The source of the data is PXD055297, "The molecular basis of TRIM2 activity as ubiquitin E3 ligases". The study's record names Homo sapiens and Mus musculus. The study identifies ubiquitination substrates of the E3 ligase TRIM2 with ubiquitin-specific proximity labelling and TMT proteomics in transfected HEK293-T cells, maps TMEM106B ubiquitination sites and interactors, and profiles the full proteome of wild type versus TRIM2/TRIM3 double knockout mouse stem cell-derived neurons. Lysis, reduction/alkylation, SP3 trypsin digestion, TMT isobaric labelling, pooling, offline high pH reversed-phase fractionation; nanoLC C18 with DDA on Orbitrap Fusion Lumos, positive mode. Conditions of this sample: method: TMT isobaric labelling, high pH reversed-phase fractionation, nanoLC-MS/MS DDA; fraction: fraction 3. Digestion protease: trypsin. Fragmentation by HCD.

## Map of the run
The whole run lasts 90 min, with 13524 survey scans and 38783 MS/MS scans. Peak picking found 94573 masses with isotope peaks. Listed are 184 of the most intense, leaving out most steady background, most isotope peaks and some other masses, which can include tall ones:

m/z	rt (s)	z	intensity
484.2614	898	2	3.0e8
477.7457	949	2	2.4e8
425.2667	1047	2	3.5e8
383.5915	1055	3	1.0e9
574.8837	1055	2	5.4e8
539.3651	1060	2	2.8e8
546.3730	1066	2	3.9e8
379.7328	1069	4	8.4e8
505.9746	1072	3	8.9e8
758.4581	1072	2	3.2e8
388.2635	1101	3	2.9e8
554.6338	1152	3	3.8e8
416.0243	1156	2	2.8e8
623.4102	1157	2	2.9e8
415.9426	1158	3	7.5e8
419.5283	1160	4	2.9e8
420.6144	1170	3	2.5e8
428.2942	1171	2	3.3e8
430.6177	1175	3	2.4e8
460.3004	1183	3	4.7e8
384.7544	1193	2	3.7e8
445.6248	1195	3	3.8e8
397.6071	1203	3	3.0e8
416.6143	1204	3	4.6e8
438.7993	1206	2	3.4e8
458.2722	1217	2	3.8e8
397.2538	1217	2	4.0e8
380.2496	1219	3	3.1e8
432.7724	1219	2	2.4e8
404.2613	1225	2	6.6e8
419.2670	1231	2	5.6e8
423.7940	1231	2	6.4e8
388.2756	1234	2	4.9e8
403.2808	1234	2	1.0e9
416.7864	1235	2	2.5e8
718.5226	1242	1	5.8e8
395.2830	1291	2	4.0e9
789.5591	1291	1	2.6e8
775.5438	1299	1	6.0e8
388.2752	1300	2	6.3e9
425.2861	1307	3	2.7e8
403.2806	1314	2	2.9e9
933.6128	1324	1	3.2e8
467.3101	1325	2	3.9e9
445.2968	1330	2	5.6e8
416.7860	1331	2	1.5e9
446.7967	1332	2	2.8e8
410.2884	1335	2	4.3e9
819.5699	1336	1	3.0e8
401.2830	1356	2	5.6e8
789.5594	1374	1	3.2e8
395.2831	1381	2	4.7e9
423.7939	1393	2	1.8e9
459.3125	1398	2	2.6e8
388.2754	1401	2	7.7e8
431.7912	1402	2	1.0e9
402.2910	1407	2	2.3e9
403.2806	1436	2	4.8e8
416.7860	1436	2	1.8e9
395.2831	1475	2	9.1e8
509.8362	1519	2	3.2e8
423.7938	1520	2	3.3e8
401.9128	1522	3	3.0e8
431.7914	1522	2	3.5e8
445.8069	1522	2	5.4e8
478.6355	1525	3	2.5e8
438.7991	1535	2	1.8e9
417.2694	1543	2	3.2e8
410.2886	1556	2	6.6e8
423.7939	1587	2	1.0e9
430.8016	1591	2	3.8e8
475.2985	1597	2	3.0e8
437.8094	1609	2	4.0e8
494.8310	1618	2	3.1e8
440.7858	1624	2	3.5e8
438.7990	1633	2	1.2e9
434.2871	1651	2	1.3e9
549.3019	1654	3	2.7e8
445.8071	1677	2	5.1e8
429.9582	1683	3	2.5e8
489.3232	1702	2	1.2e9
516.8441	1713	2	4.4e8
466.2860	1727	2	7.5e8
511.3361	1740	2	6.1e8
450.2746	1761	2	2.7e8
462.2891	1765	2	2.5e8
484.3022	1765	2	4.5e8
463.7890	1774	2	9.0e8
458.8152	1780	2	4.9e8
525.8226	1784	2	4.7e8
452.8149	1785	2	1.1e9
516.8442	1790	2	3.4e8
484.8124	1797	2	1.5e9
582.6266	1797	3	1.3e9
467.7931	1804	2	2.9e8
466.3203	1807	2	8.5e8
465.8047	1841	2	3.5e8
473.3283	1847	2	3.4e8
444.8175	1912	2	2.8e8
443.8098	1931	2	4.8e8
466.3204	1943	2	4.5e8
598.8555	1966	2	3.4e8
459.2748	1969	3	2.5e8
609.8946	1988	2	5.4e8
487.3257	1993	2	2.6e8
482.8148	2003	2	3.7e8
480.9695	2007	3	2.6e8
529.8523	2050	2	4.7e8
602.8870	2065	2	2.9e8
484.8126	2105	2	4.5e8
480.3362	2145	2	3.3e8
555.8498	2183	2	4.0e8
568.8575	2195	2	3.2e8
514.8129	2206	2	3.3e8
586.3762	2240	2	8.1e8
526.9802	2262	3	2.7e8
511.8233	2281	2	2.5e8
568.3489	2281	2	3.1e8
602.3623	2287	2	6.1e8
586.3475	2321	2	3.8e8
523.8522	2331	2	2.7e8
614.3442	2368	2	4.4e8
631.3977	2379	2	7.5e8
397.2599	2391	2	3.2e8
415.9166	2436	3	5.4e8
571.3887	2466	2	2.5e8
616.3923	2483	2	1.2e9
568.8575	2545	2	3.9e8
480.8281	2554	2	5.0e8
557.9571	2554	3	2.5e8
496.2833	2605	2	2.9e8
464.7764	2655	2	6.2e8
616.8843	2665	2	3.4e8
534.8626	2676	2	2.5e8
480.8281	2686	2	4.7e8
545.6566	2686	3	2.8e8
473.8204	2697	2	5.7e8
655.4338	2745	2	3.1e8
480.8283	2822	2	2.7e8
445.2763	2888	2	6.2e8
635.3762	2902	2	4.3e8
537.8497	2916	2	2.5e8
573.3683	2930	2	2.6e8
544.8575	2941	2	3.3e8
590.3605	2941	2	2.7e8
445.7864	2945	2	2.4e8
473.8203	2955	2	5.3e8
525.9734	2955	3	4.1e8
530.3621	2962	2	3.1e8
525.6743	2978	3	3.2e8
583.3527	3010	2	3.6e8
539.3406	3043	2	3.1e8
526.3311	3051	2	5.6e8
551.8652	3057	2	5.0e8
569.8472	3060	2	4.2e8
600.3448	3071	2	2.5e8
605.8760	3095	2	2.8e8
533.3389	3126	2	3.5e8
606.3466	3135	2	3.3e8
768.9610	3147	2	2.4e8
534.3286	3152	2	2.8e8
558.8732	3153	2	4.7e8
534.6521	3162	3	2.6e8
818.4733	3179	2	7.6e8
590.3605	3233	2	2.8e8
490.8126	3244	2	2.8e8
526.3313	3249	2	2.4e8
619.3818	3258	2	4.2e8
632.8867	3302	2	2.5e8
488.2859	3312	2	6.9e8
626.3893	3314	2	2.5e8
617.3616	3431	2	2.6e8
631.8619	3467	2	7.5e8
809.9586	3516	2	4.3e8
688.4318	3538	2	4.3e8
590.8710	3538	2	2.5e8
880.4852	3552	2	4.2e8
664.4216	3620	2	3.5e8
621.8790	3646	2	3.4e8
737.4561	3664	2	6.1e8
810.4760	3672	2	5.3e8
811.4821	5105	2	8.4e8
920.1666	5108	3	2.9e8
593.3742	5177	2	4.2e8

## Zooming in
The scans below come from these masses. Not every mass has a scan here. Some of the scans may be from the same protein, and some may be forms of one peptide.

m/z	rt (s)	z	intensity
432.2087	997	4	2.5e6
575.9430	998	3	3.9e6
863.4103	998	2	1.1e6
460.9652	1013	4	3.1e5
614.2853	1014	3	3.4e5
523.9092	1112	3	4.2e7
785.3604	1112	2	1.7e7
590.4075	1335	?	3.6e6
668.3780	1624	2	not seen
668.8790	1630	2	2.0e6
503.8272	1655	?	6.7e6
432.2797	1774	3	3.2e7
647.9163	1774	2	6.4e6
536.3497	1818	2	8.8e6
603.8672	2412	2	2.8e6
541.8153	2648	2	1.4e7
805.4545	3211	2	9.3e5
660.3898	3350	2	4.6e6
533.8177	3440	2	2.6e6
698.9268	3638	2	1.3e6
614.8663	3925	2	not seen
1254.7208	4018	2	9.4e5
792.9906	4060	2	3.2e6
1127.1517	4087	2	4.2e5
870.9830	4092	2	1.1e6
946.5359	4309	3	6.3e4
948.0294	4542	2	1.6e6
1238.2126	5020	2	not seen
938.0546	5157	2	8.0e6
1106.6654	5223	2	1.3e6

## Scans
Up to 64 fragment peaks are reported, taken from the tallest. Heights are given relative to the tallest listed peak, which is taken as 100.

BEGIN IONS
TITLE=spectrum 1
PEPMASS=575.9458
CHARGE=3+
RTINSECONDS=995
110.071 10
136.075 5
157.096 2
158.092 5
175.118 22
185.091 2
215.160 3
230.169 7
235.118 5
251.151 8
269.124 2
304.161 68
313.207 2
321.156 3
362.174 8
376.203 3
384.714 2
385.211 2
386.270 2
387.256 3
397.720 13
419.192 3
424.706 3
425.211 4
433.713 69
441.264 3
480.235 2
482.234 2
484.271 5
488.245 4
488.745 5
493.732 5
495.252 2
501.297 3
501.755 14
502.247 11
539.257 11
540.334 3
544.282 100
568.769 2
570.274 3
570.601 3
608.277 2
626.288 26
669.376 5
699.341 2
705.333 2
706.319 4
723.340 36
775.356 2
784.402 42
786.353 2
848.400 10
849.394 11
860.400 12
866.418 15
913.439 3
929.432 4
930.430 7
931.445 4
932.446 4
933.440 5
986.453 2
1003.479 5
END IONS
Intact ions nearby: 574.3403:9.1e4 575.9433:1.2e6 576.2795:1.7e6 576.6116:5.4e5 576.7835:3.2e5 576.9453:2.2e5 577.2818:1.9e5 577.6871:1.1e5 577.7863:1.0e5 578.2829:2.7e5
Putative peptide: (+229.16)-RDYSDHPSGGSYR
Estimated confidence: 99%
Protein: RNA-binding motif protein, X chromosome (Rbmx, Q9WV02) (or a close relative)
Ion assignments: 175.118 = y1, 425.211 = y3, 482.234 = y4, 539.257 = y5, 626.288 = y6, 723.340 = y7, 362.174 = y7^2+, 860.400 = y8, 386.270 = b1, 501.297 = b2, 251.151 = b2^2+, 376.203 = b4^2+, 866.418 = b5, 433.713 = b5^2+, 1003.479 = b6, 502.247 = b6^2+, 158.092 = y1-17, 321.156 = y2-17, 608.277 = y6-18, 705.333 = y7-18, 706.319 = y7-17, 484.271 = b2-17, 848.400 = b5-18, 849.394 = b5-17, 424.706 = b5-18^2+, 986.453 = b6-17, 493.732 = b6-17^2+, 157.096 = int(PS-28), 185.091 = int(PS), 235.118 = int(HP), 110.071 = H immonium, 136.075 = Y immonium, 230.169 = whole tag

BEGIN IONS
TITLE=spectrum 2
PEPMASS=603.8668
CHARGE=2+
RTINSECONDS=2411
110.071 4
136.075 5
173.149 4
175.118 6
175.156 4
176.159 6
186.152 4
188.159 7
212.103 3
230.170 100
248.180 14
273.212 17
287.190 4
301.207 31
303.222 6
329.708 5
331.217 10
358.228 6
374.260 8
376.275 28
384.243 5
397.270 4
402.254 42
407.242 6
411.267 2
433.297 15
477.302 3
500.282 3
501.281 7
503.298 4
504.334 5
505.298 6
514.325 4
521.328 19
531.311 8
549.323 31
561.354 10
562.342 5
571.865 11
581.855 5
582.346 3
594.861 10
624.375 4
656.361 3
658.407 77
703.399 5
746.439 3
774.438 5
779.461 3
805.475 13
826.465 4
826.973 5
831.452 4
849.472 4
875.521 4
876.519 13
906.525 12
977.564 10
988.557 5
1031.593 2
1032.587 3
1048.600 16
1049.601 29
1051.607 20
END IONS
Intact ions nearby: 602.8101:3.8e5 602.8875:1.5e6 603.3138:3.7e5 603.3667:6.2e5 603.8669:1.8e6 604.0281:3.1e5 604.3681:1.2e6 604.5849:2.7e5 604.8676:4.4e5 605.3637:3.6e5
Putative peptide: (+229.16)-ATFPGAGK(+229.16)
Estimated confidence: 99%
Protein: Nibrin (Nbn, Q9R207)
Ion assignments: 376.275 = y1, 433.297 = y2, 504.334 = y3, 561.354 = y4, 658.407 = y5, 329.708 = y5^2+, 805.475 = y6, 906.525 = y7, 301.207 = b1, 402.254 = b2, 549.323 = b3, 703.399 = b5, 774.438 = b6, 831.452 = b7, 384.243 = b2-18, 531.311 = b3-18, 273.212 = a1, 374.260 = a2, 521.328 = a3, 746.439 = a6, 594.861 = parent-18^2+, 230.170 = whole tag

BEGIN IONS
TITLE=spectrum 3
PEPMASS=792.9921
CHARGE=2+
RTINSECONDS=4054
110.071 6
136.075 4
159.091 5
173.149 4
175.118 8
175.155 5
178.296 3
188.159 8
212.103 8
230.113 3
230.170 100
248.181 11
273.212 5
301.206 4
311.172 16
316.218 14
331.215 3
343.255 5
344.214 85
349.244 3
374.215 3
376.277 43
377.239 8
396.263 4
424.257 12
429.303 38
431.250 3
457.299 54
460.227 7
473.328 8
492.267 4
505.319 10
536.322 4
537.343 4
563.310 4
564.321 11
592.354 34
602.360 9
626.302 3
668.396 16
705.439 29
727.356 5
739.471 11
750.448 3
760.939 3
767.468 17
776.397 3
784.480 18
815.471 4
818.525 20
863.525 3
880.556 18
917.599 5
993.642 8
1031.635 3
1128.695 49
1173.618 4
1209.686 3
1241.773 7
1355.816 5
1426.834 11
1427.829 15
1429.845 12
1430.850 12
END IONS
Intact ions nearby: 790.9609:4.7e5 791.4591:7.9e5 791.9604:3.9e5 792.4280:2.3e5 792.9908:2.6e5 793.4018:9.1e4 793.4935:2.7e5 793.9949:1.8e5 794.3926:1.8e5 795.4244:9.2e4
Putative peptide: (+229.16)-NLPNVIISEK(+229.16)
Estimated confidence: 99%
Protein: U3 small nucleolar RNA-associated protein 14 homolog A (Utp14a, Q640M1) (or a close relative)
Ion assignments: 376.277 = y1, 505.319 = y2, 592.354 = y3, 705.439 = y4, 818.525 = y5, 917.599 = y6, 1031.635 = y7, 1128.695 = y8, 1241.773 = y9, 344.214 = b1, 457.299 = b2, 668.396 = b4, 767.468 = b5, 880.556 = b6, 993.642 = b7, 1209.686 = b9, 750.448 = b5-17, 863.525 = b6-17, 316.218 = a1, 429.303 = a2, 739.471 = a5, 784.480 = parent-17^2+, 212.103 = int(PN), 311.172 = int(PNV), 424.257 = int(LPNV), 537.343 = int(PNVII), 230.170 = whole tag

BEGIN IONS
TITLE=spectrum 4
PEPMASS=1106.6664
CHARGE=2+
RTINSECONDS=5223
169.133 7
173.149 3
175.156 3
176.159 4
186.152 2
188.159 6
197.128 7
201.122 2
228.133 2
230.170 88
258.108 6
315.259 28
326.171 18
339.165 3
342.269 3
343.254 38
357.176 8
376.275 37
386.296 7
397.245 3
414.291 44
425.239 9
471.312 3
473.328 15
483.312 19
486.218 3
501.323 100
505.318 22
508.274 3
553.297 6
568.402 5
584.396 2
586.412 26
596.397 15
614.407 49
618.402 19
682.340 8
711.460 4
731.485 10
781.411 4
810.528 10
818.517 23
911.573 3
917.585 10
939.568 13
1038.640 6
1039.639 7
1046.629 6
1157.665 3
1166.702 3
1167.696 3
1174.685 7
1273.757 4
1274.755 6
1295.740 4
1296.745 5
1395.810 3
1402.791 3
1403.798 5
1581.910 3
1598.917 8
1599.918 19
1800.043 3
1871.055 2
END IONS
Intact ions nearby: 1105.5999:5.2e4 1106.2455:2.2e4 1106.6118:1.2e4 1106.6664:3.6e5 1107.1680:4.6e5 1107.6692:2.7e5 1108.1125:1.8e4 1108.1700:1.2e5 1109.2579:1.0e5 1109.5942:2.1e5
Putative peptide: (+229.16)-IASLPVEVQEVSLLEK(+229.16)
Estimated confidence: 99%
Protein: Regulation of nuclear pre-mRNA domain-containing protein 1A (Rprd1a, Q8VDS4)
Ion assignments: 376.275 = y1, 505.318 = y2, 618.402 = y3, 731.485 = y4, 818.517 = y5, 917.585 = y6, 1046.629 = y7, 1174.685 = y8, 1273.757 = y9, 1402.791 = y10, 1598.917 = y12, 343.254 = b1, 414.291 = b2, 501.323 = b3, 614.407 = b4, 711.460 = b5, 810.528 = b6, 939.568 = b7, 1038.640 = b8, 1166.702 = b9, 1295.740 = b10, 1157.665 = y8-17, 483.312 = b3-18, 596.397 = b4-18, 315.259 = a1, 386.296 = a2, 473.328 = a3, 586.412 = a4, 911.573 = a7, 169.133 = int(PV-28), 197.128 = int(PV), 201.122 = int(SL), 228.133 = int(VQ), 258.108 = int(QE), 326.171 = int(PVE), 339.165 = int(EVQ-18), 357.176 = int(EVQ), 397.245 = int(SLPV), 425.239 = int(PVEV), 486.218 = int(EVQE), 553.297 = int(PVEVQ), 682.340 = int(PVEVQE), 230.170 = whole tag, 1039.639 = b8 M+1, 1167.696 = b9 M+1, 1274.755 = y9 M+1, 1296.745 = b10 M+1

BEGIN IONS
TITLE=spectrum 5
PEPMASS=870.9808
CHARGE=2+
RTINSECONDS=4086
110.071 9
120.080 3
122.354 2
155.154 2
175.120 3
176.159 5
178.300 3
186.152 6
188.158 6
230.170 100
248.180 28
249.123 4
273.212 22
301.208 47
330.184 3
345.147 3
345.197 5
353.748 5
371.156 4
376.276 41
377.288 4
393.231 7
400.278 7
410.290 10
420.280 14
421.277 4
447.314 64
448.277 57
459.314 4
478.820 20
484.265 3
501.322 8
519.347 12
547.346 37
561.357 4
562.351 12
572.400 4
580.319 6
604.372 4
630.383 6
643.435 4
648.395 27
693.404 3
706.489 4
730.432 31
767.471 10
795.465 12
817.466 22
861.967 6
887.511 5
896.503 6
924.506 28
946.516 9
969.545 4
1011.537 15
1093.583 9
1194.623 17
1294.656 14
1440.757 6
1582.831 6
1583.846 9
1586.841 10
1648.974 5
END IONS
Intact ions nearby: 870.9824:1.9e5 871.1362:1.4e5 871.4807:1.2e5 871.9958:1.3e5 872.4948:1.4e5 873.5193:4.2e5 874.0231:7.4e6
Putative peptide: (+229.16)-AFVTFESPADAK(+229.16)
Estimated confidence: 99%
Protein: RNA-binding motif protein, X chromosome (Rbmx, Q9WV02) (or a close relative)
Ion assignments: 376.276 = y1, 447.314 = y2, 730.432 = y5, 817.466 = y6, 946.516 = y7, 1093.583 = y8, 1194.623 = y9, 1440.757 = y11, 301.208 = b1, 448.277 = b2, 547.346 = b3, 648.395 = b4, 795.465 = b5, 924.506 = b6, 1011.537 = b7, 1294.656 = b10, 630.383 = b4-18, 273.212 = a1, 420.280 = a2, 519.347 = a3, 767.471 = a5, 249.123 = int(TF), 371.156 = int(SPAD), 120.080 = F immonium, 230.170 = whole tag

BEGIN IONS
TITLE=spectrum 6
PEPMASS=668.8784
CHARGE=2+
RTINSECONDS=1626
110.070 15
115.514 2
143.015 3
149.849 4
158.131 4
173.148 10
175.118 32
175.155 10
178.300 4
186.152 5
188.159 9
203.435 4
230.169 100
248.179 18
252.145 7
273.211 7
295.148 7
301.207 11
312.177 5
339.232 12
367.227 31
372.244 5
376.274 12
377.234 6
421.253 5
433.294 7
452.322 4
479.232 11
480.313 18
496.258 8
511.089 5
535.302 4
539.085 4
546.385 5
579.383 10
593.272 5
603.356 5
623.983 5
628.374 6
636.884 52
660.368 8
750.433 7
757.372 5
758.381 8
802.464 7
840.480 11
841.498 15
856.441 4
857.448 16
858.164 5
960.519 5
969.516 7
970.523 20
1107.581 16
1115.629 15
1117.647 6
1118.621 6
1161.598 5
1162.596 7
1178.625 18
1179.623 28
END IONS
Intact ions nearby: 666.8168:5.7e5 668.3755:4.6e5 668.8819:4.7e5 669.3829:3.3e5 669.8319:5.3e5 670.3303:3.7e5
Putative peptide: (+229.16)-HLVFNPSHR picked at isotope +1
Estimated confidence: 99%
Protein: Pogo transposable element with ZNF domain (Pogz, Q8BZH4)
Ion assignments: 175.118 = y1, 312.177 = y2, 496.258 = y4, 757.372 = y6, 856.441 = y7, 969.516 = y8, 367.227 = b1, 480.313 = b2, 579.383 = b3, 840.480 = b5, 295.148 = y2-17, 479.232 = y4-17, 593.272 = y5-17, 339.232 = a1, 452.322 = a2, 110.070 = H immonium, 230.169 = whole tag, 758.381 = y6 M+1, 857.448 = y7 M+1, 970.523 = y8 M+1

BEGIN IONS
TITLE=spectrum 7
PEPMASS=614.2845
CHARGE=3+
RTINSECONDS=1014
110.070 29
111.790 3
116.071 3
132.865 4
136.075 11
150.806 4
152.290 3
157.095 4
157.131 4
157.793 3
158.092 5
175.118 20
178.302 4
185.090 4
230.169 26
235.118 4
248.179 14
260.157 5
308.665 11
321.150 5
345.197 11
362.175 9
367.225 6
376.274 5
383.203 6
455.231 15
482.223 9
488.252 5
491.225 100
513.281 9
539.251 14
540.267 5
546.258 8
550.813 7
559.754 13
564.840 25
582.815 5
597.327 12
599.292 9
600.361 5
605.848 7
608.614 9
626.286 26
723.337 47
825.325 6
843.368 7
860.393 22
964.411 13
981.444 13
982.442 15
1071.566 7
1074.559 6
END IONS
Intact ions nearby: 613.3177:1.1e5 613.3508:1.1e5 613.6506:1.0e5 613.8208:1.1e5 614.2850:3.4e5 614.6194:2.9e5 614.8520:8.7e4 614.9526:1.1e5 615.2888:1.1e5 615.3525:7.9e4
Against scan 1, the neutral mass is about 115.02 Da heavier. Recurring here: that scan's y1, y5, y6, y7, y7^2+ and y8. Moved by the same mass, divided by the ion's charge: that scan's b2^2+ to 308.665 (b3^2+ here), b5 to 981.444 (b6 here), b5^2+ to 491.225 (b6^2+ here), b6^2+ to 559.754 (b7^2+ here).
Putative peptide: (+229.16)-DRDYSDHPSGGSYR
Estimated confidence: 99%
Protein: RNA-binding motif protein, X chromosome (Rbmx, Q9WV02) (or a close relative)
Ion assignments: 175.118 = y1, 539.251 = y5, 626.286 = y6, 723.337 = y7, 362.175 = y7^2+, 860.393 = y8, 345.197 = b1, 308.665 = b3^2+, 981.444 = b6, 491.225 = b6^2+, 559.754 = b7^2+, 158.092 = y1-17, 321.150 = y2-17, 843.368 = y8-17, 599.292 = b3-17, 964.411 = b6-17, 482.223 = b6-18^2+, 157.095 = int(PS-28), 185.090 = int(PS), 235.118 = int(HP), 110.070 = H immonium, 136.075 = Y immonium, 230.169 = whole tag, 982.442 = b6 M+1

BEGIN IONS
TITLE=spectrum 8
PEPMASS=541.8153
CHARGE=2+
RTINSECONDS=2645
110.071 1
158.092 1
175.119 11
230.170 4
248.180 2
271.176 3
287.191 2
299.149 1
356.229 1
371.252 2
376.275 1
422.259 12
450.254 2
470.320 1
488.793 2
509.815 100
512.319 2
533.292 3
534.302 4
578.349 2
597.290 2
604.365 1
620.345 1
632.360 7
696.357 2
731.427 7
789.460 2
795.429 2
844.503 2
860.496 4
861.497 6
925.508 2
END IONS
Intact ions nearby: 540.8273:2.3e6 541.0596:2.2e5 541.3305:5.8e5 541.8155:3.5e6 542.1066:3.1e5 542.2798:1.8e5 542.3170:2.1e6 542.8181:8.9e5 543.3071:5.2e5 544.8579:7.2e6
Putative peptide: (+229.16)-GYM(+15.99)VVLR
Estimated confidence: 99%
Protein: Cytochrome b-245 chaperone 1 (Cybc1, Q3TYS2)
Ion assignments: 175.119 = y1, 287.191 = b1, 450.254 = b2, 597.290 = b3, 696.357 = b4, 795.429 = b5, 158.092 = y1-17, 271.176 = y2-17, 533.292 = b3-64, 632.360 = b4-64, 731.427 = b5-64, 422.259 = a2, 509.815 = parent-64^2+, 230.170 = whole tag

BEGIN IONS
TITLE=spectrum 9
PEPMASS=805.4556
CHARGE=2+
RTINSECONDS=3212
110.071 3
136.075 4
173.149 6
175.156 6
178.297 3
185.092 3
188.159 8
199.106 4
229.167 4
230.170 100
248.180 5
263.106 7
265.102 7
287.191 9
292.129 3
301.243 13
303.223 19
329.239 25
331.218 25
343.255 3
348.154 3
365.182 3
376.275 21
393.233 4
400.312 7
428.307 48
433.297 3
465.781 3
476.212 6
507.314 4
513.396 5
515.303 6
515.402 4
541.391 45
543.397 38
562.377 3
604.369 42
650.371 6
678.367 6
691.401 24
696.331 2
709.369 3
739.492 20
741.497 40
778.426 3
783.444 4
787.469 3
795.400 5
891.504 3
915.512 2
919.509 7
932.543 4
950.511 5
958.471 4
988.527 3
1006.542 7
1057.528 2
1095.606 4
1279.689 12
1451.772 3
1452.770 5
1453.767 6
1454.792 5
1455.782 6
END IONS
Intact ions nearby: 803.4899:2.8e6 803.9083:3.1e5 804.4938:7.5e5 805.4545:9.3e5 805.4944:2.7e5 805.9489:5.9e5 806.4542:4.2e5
Putative peptide: (+229.16)-TPSYQLSPMK(+229.16)
Estimated confidence: 99%
Protein: Nibrin (Nbn, Q9R207)
Ion assignments: 376.275 = y1, 507.314 = y2, 604.369 = y3, 691.401 = y4, 932.543 = y6, 1095.606 = y7, 1279.689 = y9, 331.218 = b1, 515.303 = b3, 678.367 = b4, 919.509 = b6, 1006.542 = b7, 915.512 = y6-17, 988.527 = b7-18, 303.223 = a1, 650.371 = a4, 348.154 = int(PSY), 476.212 = int(PSYQ), 136.075 = Y immonium, 230.170 = whole tag

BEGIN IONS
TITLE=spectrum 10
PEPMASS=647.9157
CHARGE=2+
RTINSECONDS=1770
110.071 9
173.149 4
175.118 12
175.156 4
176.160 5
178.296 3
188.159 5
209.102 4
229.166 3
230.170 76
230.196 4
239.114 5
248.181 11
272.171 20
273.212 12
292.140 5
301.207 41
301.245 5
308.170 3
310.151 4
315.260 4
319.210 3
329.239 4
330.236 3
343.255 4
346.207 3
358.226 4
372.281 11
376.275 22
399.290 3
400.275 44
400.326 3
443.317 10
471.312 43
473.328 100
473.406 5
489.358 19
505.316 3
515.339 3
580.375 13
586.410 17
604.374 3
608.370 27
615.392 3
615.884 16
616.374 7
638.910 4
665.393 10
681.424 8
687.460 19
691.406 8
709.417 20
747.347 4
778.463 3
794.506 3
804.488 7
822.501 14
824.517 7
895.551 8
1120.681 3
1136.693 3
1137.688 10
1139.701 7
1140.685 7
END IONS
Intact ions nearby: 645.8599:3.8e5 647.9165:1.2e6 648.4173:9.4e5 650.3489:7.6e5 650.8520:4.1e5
Putative peptide: (+229.16)-AVAHTLPK(+229.16)
Estimated confidence: 99%
Protein: Pogo transposable element with ZNF domain (Pogz, Q8BZH4)
Ion assignments: 376.275 = y1, 473.328 = y2, 586.410 = y3, 687.460 = y4, 824.517 = y5, 895.551 = y6, 301.207 = b1, 400.275 = b2, 471.312 = b3, 608.370 = b4, 709.417 = b5, 822.501 = b6, 691.406 = b5-18, 346.207 = b5-18^2+, 804.488 = b6-18, 273.212 = a1, 372.281 = a2, 443.317 = a3, 580.375 = a4, 681.424 = a5, 794.506 = a6, 638.910 = parent-18^2+, 209.102 = int(AH), 239.114 = int(HT), 292.140 = int(AHT-18), 308.170 = int(VAH), 310.151 = int(AHT), 110.071 = H immonium, 230.170 = whole tag

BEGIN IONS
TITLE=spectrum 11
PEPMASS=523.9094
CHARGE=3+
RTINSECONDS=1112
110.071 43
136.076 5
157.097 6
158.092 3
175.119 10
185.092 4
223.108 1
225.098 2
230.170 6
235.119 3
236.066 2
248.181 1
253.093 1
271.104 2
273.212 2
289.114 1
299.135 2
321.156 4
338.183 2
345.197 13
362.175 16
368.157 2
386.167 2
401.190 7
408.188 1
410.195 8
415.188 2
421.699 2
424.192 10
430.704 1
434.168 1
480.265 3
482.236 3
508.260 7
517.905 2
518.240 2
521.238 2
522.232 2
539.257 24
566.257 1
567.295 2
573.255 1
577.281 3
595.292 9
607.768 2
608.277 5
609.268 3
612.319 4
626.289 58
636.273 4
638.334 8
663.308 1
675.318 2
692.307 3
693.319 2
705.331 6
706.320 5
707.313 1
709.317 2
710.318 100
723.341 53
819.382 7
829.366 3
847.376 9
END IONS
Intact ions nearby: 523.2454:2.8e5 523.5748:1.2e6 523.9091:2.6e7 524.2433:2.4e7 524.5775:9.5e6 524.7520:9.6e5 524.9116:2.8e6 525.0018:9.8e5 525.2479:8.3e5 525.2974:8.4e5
Relative to scan 1, this peptide measures about 156.11 Da lighter. The peaks in common include that scan's y1, y4, y5, y6, y7 and y7^2+. Shifted by that mass, divided by the ion's charge: that scan's b2 to 345.197 (b1 here), b5 to 710.318 (b4 here), b6 to 847.376 (b5 here), b6^2+ to 424.192 (b5^2+ here).
Putative peptide: (+229.16)-DYSDHPSGGSYR
Estimated confidence: 99%
Protein: RNA-binding motif protein, X chromosome (Rbmx, Q9WV02) (or a close relative)
Ion assignments: 175.119 = y1, 338.183 = y2, 482.236 = y4, 539.257 = y5, 626.289 = y6, 723.341 = y7, 362.175 = y7^2+, 430.704 = y8^2+, 345.197 = b1, 508.260 = b2, 595.292 = b3, 710.318 = b4, 847.376 = b5, 424.192 = b5^2+, 573.255 = b9^2+, 158.092 = y1-17, 321.156 = y2-17, 408.188 = y3-17, 522.232 = y5-17, 608.277 = y6-18, 609.268 = y6-17, 705.331 = y7-18, 706.320 = y7-17, 421.699 = y8-18^2+, 577.281 = b3-18, 692.307 = b4-18, 829.366 = b5-18, 415.188 = b5-18^2+, 607.768 = b10-18^2+, 480.265 = a2, 567.295 = a3, 819.382 = a5, 517.905 = parent-18^3+, 157.097 = int(PS-28), 185.092 = int(PS), 225.098 = int(DH-28), 235.119 = int(HP), 253.093 = int(DH), 289.114 = int(SGGS), 299.135 = int(PSGG), 386.167 = int(PSGGS), 110.071 = H immonium, 136.076 = Y immonium, 230.170 = whole tag, 518.240 = parent-18^3+ M+1

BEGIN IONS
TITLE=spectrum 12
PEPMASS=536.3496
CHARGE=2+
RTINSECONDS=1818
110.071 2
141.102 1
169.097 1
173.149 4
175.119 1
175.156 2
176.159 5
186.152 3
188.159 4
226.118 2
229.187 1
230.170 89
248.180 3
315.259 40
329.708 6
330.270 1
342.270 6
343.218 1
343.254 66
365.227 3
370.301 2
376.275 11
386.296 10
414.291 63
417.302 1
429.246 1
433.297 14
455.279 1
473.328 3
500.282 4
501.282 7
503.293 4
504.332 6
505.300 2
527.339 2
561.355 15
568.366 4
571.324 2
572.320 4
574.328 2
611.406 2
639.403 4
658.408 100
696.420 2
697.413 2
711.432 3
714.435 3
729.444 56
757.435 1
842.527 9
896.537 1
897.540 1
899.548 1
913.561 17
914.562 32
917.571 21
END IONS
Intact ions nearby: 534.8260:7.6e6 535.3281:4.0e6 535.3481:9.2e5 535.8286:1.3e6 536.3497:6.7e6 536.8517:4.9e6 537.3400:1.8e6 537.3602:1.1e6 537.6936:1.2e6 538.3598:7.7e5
Putative peptide: (+229.16)-IAPGAGK(+229.16)
Estimated confidence: 99%
Protein: Inositol polyphosphate-5-phosphatase A (Inpp5a, Q7TNC9)
Ion assignments: 376.275 = y1, 433.297 = y2, 504.332 = y3, 561.355 = y4, 658.408 = y5, 329.708 = y5^2+, 729.444 = y6, 365.227 = y6^2+, 343.254 = b1, 414.291 = b2, 568.366 = b4, 639.403 = b5, 696.420 = b6, 315.259 = a1, 386.296 = a2, 611.406 = a5, 527.339 = parent-18^2+, 141.102 = int(AP-28), 169.097 = int(AP), 226.118 = int(APG), 230.170 = whole tag

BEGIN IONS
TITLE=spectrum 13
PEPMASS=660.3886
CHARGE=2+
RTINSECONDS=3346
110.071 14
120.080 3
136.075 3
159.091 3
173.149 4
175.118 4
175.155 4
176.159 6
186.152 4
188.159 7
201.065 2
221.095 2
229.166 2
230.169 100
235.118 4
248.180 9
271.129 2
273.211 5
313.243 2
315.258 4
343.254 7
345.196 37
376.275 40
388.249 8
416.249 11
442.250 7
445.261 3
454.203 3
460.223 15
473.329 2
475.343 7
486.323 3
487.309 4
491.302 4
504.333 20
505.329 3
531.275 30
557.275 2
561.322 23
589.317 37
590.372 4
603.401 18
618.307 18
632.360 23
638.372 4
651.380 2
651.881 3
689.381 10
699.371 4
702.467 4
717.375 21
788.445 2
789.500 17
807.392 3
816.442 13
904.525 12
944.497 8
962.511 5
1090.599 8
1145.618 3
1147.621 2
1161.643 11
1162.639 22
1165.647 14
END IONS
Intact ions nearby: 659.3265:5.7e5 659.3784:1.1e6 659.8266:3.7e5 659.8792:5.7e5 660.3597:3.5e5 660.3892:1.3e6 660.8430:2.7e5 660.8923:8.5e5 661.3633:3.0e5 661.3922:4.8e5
Putative peptide: (+229.16)-WDSVVQK(+229.16)
Estimated confidence: 99%
Protein: U3 small nucleolar RNA-associated protein 14 homolog A (Utp14a, Q640M1)
Ion assignments: 376.275 = y1, 504.333 = y2, 603.401 = y3, 702.467 = y4, 789.500 = y5, 904.525 = y6, 416.249 = b1, 531.275 = b2, 618.307 = b3, 717.375 = b4, 816.442 = b5, 944.497 = b6, 486.323 = y2-18, 487.309 = y2-17, 699.371 = b4-18, 388.249 = a1, 689.381 = a4, 788.445 = a5, 651.380 = parent-18^2+, 651.881 = parent-17^2+, 159.091 = W immonium, 230.169 = whole tag

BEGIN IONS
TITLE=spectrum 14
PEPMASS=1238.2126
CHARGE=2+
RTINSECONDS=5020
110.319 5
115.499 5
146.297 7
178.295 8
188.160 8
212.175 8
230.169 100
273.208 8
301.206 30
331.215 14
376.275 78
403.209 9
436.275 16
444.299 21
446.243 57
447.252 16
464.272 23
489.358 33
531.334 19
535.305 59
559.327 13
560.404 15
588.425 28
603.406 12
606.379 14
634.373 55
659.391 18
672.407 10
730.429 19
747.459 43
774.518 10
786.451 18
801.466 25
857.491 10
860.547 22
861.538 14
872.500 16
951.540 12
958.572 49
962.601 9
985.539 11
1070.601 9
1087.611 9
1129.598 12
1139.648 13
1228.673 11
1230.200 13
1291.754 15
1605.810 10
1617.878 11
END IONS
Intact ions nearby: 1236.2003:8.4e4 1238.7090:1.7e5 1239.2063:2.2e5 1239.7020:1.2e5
Putative peptide: (+229.16)-TDILNAQTVSLSNDTIAIK(+229.16)
Estimated confidence: 99%
Protein: Intraflagellar transport protein 80 homolog (Ift80, Q8K057)
Ion assignments: 376.275 = y1, 489.358 = y2, 560.404 = y3, 774.518 = y5, 331.215 = b1, 446.243 = b2, 559.327 = b3, 672.407 = b4, 786.451 = b5, 857.491 = b6, 985.539 = b7, 531.334 = a3, 230.169 = whole tag

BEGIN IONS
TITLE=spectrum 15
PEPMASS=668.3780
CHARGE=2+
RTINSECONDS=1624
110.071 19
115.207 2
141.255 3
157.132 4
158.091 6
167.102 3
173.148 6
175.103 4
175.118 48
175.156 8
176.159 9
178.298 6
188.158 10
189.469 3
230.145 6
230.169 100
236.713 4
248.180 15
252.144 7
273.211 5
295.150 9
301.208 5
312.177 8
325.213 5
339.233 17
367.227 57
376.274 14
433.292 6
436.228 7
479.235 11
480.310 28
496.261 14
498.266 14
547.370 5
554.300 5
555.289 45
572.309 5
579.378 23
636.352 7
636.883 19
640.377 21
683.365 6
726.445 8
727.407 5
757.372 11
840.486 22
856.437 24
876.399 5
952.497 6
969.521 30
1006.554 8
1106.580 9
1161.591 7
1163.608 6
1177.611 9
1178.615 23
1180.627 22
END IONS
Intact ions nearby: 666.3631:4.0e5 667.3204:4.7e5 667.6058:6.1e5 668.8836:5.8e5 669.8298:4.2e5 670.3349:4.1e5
Putative peptide: (+229.16)-HLVFNPSHR
Estimated confidence: 99%
Protein: Pogo transposable element with ZNF domain (Pogz, Q8BZH4)
Ion assignments: 175.118 = y1, 312.177 = y2, 496.261 = y4, 757.372 = y6, 856.437 = y7, 969.521 = y8, 367.227 = b1, 480.310 = b2, 579.378 = b3, 726.445 = b4, 840.486 = b5, 158.091 = y1-17, 295.150 = y2-17, 479.235 = y4-17, 952.497 = y8-17, 1006.554 = b7-18, 572.309 = b8-18^2+, 339.233 = a1, 110.071 = H immonium, 230.169 = whole tag

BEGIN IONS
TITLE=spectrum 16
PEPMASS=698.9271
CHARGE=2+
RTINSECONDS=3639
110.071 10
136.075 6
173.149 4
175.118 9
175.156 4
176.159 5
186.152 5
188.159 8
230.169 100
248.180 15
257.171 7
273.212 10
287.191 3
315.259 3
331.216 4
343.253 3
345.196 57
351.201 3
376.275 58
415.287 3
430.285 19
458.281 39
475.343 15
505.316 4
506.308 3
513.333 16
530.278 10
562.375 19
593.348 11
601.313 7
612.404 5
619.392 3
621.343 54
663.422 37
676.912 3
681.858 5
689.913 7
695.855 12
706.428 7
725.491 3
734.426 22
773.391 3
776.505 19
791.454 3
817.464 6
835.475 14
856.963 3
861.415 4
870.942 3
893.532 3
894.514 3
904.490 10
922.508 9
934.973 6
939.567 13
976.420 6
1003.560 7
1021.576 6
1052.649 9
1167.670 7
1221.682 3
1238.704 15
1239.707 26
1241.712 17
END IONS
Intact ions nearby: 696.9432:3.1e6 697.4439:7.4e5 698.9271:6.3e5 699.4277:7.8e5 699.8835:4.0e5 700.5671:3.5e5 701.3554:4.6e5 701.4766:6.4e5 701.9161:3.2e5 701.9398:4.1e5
Putative peptide: (+229.16)-DLYITSVK(+229.16)
Estimated confidence: 99%
Protein: Intraflagellar transport protein 80 homolog (Ift80, Q8K057)
Ion assignments: 376.275 = y1, 475.343 = y2, 562.375 = y3, 663.422 = y4, 776.505 = y5, 939.567 = y6, 1052.649 = y7, 345.196 = b1, 458.281 = b2, 621.343 = b3, 734.426 = b4, 835.475 = b5, 922.508 = b6, 1021.576 = b7, 817.464 = b5-18, 904.490 = b6-18, 1003.560 = b7-18, 430.285 = a2, 593.348 = a3, 706.428 = a4, 894.514 = a6, 689.913 = parent-18^2+, 136.075 = Y immonium, 230.169 = whole tag

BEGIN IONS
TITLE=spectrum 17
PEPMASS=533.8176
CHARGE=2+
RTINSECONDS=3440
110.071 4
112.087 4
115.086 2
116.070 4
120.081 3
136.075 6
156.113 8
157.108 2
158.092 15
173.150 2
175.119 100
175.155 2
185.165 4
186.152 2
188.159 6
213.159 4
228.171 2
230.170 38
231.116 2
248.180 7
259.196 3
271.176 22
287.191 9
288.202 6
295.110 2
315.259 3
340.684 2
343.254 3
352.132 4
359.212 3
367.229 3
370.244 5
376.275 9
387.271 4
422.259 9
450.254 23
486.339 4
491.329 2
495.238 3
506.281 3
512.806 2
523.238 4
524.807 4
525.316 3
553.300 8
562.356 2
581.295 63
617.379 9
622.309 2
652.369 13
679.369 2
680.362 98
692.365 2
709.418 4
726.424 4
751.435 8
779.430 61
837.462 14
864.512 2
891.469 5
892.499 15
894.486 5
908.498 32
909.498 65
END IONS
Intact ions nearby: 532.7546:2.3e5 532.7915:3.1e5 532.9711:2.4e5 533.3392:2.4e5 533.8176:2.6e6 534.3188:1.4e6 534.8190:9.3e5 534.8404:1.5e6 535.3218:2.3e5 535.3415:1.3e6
Relative to scan 8, the neutral mass is about 16.00 Da lighter. Shared peaks include scan 8's b1, b2 and y1. Moved by the same mass: that scan's b3 to 581.295, b4 to 680.362, b5 to 779.430.
Putative peptide: (+229.16)-GYMVVLR
Estimated confidence: 99%
Protein: Cytochrome b-245 chaperone 1 (Cybc1, Q3TYS2)
Ion assignments: 175.119 = y1, 288.202 = y2, 387.271 = y3, 486.339 = y4, 617.379 = y5, 287.191 = b1, 450.254 = b2, 581.295 = b3, 680.362 = b4, 779.430 = b5, 157.108 = y1-18, 158.092 = y1-17, 271.176 = y2-17, 370.244 = y3-17, 259.196 = a1, 422.259 = a2, 553.300 = a3, 652.369 = a4, 751.435 = a5, 524.807 = parent-18^2+, 185.165 = int(VL-28), 213.159 = int(VL), 231.116 = int(MV), 295.110 = int(YM), 112.087 = R-17 immonium, 136.075 = Y immonium, 230.170 = whole tag

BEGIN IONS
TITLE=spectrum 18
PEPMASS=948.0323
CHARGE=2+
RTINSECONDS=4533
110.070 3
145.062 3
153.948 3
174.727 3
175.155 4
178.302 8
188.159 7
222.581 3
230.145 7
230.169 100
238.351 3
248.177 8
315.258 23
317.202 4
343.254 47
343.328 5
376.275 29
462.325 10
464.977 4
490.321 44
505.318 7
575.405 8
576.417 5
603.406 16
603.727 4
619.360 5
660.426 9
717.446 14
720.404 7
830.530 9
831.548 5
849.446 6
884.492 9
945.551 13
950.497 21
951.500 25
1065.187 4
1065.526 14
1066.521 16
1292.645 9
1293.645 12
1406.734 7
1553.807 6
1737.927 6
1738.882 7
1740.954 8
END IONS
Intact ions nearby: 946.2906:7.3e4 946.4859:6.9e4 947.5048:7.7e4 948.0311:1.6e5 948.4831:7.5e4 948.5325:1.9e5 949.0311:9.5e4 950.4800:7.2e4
Putative peptide: (+229.16)-LFIGGLN(+0.98)TETNEK(+229.16)
Estimated confidence: 99%
Protein: RNA-binding motif protein, X chromosome (Rbmx, Q9WV02) (or a close relative)
Ion assignments: 376.275 = y1, 505.318 = y2, 619.360 = y3, 720.404 = y4, 849.446 = y5, 950.497 = y6, 1065.526 = y7, 1292.645 = y10, 343.254 = b1, 490.321 = b2, 603.406 = b3, 660.426 = b4, 717.446 = b5, 830.530 = b6, 945.551 = b7, 315.258 = a1, 462.325 = a2, 575.405 = a3, 230.169 = whole tag, 951.500 = y6 M+1, 1066.521 = y7 M+1, 1293.645 = y10 M+1

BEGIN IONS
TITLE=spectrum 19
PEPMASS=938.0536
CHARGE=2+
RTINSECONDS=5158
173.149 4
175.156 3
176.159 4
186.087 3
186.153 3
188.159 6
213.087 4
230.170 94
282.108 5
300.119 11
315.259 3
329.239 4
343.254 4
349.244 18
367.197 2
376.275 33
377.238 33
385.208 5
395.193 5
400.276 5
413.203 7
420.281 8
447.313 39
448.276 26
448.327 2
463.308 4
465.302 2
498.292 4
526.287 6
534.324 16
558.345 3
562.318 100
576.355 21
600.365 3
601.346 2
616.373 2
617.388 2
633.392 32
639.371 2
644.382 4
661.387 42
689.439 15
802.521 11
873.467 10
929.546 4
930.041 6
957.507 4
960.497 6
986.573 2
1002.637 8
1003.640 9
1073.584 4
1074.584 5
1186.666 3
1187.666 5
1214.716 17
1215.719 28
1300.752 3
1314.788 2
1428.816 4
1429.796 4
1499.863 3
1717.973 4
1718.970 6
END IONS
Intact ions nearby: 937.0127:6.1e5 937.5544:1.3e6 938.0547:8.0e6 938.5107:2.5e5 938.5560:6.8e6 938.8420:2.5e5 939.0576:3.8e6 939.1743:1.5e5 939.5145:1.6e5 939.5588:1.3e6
Putative peptide: (+229.16)-FANVPDSILLEAK(+229.16)
Estimated confidence: 99%
Protein: Pogo transposable element with ZNF domain (Pogz, Q8BZH4)
Ion assignments: 376.275 = y1, 447.313 = y2, 576.355 = y3, 689.439 = y4, 802.521 = y5, 1002.637 = y7, 1214.716 = y9, 377.238 = b1, 448.276 = b2, 562.318 = b3, 661.387 = b4, 873.467 = b6, 960.497 = b7, 1073.584 = b8, 1186.666 = b9, 558.345 = y3-18, 349.244 = a1, 420.281 = a2, 534.324 = a3, 633.392 = a4, 929.546 = parent-17^2+, 186.087 = int(AN), 213.087 = int(PD), 282.108 = int(PDS-18), 300.119 = int(PDS), 413.203 = int(PDSI), 526.287 = int(PDSIL), 639.371 = int(PDSILL), 230.170 = whole tag, 930.041 = parent-17^2+ M+1, 1003.640 = y7 M+1

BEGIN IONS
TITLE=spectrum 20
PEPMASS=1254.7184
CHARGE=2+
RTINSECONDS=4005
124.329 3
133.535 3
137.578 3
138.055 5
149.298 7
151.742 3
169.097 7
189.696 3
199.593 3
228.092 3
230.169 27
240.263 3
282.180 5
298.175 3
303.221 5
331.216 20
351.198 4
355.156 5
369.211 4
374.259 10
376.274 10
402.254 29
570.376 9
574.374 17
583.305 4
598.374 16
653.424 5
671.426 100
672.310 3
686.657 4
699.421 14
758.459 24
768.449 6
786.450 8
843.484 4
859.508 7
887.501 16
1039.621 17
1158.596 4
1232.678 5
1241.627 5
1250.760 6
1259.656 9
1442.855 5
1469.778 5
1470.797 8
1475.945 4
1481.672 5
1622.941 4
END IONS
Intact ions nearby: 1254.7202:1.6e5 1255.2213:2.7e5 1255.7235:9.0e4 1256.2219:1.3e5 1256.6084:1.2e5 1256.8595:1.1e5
Putative peptide: (+229.16)-TAPVTSTPSSTPIPALSPPTK(+229.16)
Estimated confidence: 99%
Protein: Pogo transposable element with ZNF domain (Pogz, Q8BZH4)
Ion assignments: 376.274 = y1, 574.374 = y3, 671.426 = y4, 758.459 = y5, 1039.621 = y8, 331.216 = b1, 402.254 = b2, 598.374 = b4, 699.421 = b5, 786.450 = b6, 887.501 = b7, 1259.656 = b11, 768.449 = b6-18, 303.221 = a1, 374.259 = a2, 570.376 = a4, 859.508 = a7, 169.097 = int(AP), 282.180 = int(IPA), 298.175 = int(PVT), 369.211 = int(APVT), 583.305 = int(PVTSTP), 230.169 = whole tag

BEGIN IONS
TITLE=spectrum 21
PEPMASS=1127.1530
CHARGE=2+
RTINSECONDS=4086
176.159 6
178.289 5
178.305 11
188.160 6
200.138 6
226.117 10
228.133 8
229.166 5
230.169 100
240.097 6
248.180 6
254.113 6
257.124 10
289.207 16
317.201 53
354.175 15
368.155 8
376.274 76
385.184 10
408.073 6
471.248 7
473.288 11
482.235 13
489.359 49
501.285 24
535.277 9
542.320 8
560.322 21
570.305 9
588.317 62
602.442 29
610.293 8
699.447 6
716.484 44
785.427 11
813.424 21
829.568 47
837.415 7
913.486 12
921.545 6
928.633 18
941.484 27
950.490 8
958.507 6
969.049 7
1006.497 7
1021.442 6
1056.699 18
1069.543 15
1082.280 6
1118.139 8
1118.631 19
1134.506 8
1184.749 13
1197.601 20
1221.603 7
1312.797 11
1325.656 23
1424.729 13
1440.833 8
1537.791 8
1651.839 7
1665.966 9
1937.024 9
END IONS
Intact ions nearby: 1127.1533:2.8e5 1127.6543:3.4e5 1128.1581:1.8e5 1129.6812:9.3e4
Putative peptide: (+229.16)-SPSSPQQQQQVLNILK(+229.16)
Estimated confidence: 99%
Protein: Histone lysine acetyltransferase CREBBP (Crebbp, P45481)
Ion assignments: 376.274 = y1, 489.359 = y2, 602.442 = y3, 716.484 = y4, 829.568 = y5, 928.633 = y6, 1056.699 = y7, 1184.749 = y8, 1665.966 = y12, 969.049 = y15^2+, 317.201 = b1, 501.285 = b3, 588.317 = b4, 813.424 = b6, 941.484 = b7, 1069.543 = b8, 1197.601 = b9, 1325.656 = b10, 1424.729 = b11, 1651.839 = b13, 570.305 = b4-18, 289.207 = a1, 473.288 = a3, 560.322 = a4, 785.427 = a6, 913.486 = a7, 1118.139 = parent-18^2+, 1118.631 = parent-17^2+, 200.138 = int(QV-28), 226.117 = int(PQ), 228.133 = int(QV), 257.124 = int(QQ), 354.175 = int(PQQ), 385.184 = int(QQQ), 482.235 = int(PQQQ), 610.293 = int(PQQQQ), 230.169 = whole tag

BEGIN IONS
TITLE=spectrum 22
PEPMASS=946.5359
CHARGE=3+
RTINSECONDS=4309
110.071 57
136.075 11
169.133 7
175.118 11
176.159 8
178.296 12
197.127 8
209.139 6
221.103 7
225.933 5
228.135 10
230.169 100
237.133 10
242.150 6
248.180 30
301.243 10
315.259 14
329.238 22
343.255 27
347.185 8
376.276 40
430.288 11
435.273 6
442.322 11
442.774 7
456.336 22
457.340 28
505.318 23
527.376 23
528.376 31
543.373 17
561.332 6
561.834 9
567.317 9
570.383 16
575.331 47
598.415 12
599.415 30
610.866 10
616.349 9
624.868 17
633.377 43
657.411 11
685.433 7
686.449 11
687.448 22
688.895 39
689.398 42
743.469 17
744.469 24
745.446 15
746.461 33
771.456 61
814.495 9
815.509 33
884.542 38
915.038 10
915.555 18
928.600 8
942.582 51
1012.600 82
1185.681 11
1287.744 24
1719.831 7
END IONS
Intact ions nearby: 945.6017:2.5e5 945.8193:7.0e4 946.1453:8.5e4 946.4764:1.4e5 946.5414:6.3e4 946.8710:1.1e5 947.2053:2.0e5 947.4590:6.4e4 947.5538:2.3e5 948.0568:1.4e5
Putative peptide: (+229.16)-VLQSNIQHVQLYENPVLQEK(+229.16)
Estimated confidence: 99%
Protein: Peptide-N(4)-(N-acetyl-beta-glucosaminyl)asparagine amidase (Ngly1, Q9JI78)
Ion assignments: 376.276 = y1, 505.318 = y2, 633.377 = y3, 746.461 = y4, 942.582 = y6, 329.238 = b1, 442.322 = b2, 570.383 = b3, 657.411 = b4, 771.456 = b5, 884.542 = b6, 1012.600 = b7, 575.331 = b8^2+, 624.868 = b9^2+, 688.895 = b10^2+, 616.349 = y3-17, 301.243 = a1, 169.133 = int(PV-28), 197.127 = int(PV), 209.139 = int(HV-28), 228.135 = int(NI), 237.133 = int(HV), 242.150 = int(LQ), 567.317 = int(PVLQE), 110.071 = H immonium, 136.075 = Y immonium, 230.169 = whole tag, 689.398 = b10^2+ M+1

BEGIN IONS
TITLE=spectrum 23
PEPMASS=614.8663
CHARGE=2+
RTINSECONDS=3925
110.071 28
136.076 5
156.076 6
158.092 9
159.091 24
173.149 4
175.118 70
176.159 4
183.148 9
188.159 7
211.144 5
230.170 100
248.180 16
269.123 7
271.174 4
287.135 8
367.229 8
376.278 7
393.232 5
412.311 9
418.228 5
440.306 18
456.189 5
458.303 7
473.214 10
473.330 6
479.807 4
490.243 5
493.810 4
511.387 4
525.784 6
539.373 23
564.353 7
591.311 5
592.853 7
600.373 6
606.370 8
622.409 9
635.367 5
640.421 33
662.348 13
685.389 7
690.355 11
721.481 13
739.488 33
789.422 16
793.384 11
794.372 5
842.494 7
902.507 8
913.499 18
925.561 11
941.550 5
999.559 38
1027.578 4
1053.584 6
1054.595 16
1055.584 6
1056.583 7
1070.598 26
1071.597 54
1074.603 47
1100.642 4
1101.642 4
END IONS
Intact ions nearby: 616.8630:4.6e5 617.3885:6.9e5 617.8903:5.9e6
Putative peptide: (+229.16)-PIVTVWER
Estimated confidence: 99%
Protein: Regulation of nuclear pre-mRNA domain-containing protein 1A (Rprd1a, Q8VDS4)
Ion assignments: 175.118 = y1, 490.243 = y3, 690.355 = y5, 789.422 = y6, 902.507 = y7, 440.306 = b2, 539.373 = b3, 640.421 = b4, 739.488 = b5, 925.561 = b6, 158.092 = y1-17, 287.135 = y2-17, 473.214 = y3-17, 622.409 = b4-18, 721.481 = b5-18, 412.311 = a2, 159.091 = W immonium, 230.170 = whole tag

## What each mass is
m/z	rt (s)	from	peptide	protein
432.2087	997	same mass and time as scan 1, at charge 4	(+229.16)-RDYSDHPSGGSYR	Rbmx (or a close relative)
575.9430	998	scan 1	(+229.16)-RDYSDHPSGGSYR	Rbmx (or a close relative)
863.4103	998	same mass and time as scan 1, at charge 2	(+229.16)-RDYSDHPSGGSYR	Rbmx (or a close relative)
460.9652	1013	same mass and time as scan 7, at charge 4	(+229.16)-DRDYSDHPSGGSYR	Rbmx (or a close relative)
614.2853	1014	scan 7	(+229.16)-DRDYSDHPSGGSYR	Rbmx (or a close relative)
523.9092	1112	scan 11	(+229.16)-DYSDHPSGGSYR	Rbmx (or a close relative)
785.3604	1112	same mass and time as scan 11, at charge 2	(+229.16)-DYSDHPSGGSYR	Rbmx (or a close relative)
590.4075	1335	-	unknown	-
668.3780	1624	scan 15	(+229.16)-HLVFNPSHR	Pogz
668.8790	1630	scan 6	(+229.16)-HLVFNPSHR picked at isotope +1	Pogz
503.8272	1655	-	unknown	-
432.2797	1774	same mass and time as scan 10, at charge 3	(+229.16)-AVAHTLPK(+229.16)	Pogz
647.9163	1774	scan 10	(+229.16)-AVAHTLPK(+229.16)	Pogz
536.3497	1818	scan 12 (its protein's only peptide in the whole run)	(+229.16)-IAPGAGK(+229.16)	Inpp5a (rests on one peptide)
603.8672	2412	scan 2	(+229.16)-ATFPGAGK(+229.16)	Nbn
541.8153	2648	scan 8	(+229.16)-GYM(+15.99)VVLR	Cybc1
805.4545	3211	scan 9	(+229.16)-TPSYQLSPMK(+229.16)	Nbn
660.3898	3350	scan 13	(+229.16)-WDSVVQK(+229.16)	Utp14a
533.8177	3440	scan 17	(+229.16)-GYMVVLR	Cybc1
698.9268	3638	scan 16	(+229.16)-DLYITSVK(+229.16)	Ift80
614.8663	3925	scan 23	(+229.16)-PIVTVWER	Rprd1a
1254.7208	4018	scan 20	(+229.16)-TAPVTSTPSSTPIPALSPPTK(+229.16)	Pogz
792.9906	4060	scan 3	(+229.16)-NLPNVIISEK(+229.16)	Utp14a (or a close relative)
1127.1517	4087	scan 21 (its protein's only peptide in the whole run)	(+229.16)-SPSSPQQQQQVLNILK(+229.16)	Crebbp (rests on one peptide)
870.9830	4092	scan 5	(+229.16)-AFVTFESPADAK(+229.16)	Rbmx (or a close relative)
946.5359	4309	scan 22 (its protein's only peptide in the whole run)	(+229.16)-VLQSNIQHVQLYENPVLQEK(+229.16)	Ngly1 (rests on one peptide)
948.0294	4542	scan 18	(+229.16)-LFIGGLN(+0.98)TETNEK(+229.16)	Rbmx (or a close relative)
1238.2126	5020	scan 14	(+229.16)-TDILNAQTVSLSNDTIAIK(+229.16)	Ift80
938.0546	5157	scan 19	(+229.16)-FANVPDSILLEAK(+229.16)	Pogz
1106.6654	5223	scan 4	(+229.16)-IASLPVEVQEVSLLEK(+229.16)	Rprd1a

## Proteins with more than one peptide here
- Scans 1, 5, 7, 11 and 18: 5 peptides of RNA-binding motif protein, X chromosome (Rbmx, Q9WV02). These scans cover residues 10-22, 52-63 and 269-282 of its 391 residues. Each could also come from a close relative.
- Scans 2 and 9: 2 peptides of Nibrin (Nbn, Q9R207). These scans cover residues 427-436 and 689-696 of its 751 residues.
- Scans 3 and 13: 2 peptides of U3 small nucleolar RNA-associated protein 14 homolog A (Utp14a, Q640M1). These scans cover residues 144-150 and 660-669 of its 767 residues. 1 of the peptides could also come from a close relative.
- Scans 4 and 23: 2 peptides of Regulation of nuclear pre-mRNA domain-containing protein 1A (Rprd1a, Q8VDS4). These scans cover residues 39-46 and 187-202 of its 312 residues.
- Scans 6, 10, 15, 19 and 20: 4 peptides of Pogo transposable element with ZNF domain (Pogz, Q8BZH4). These scans cover residues 426-446, 829-837, 1084-1091 and 1179-1191 of its 1409 residues.
- Scans 14 and 16: 2 peptides of Intraflagellar transport protein 80 homolog (Ift80, Q8K057). These scans cover residues 414-432 and 487-494 of its 777 residues.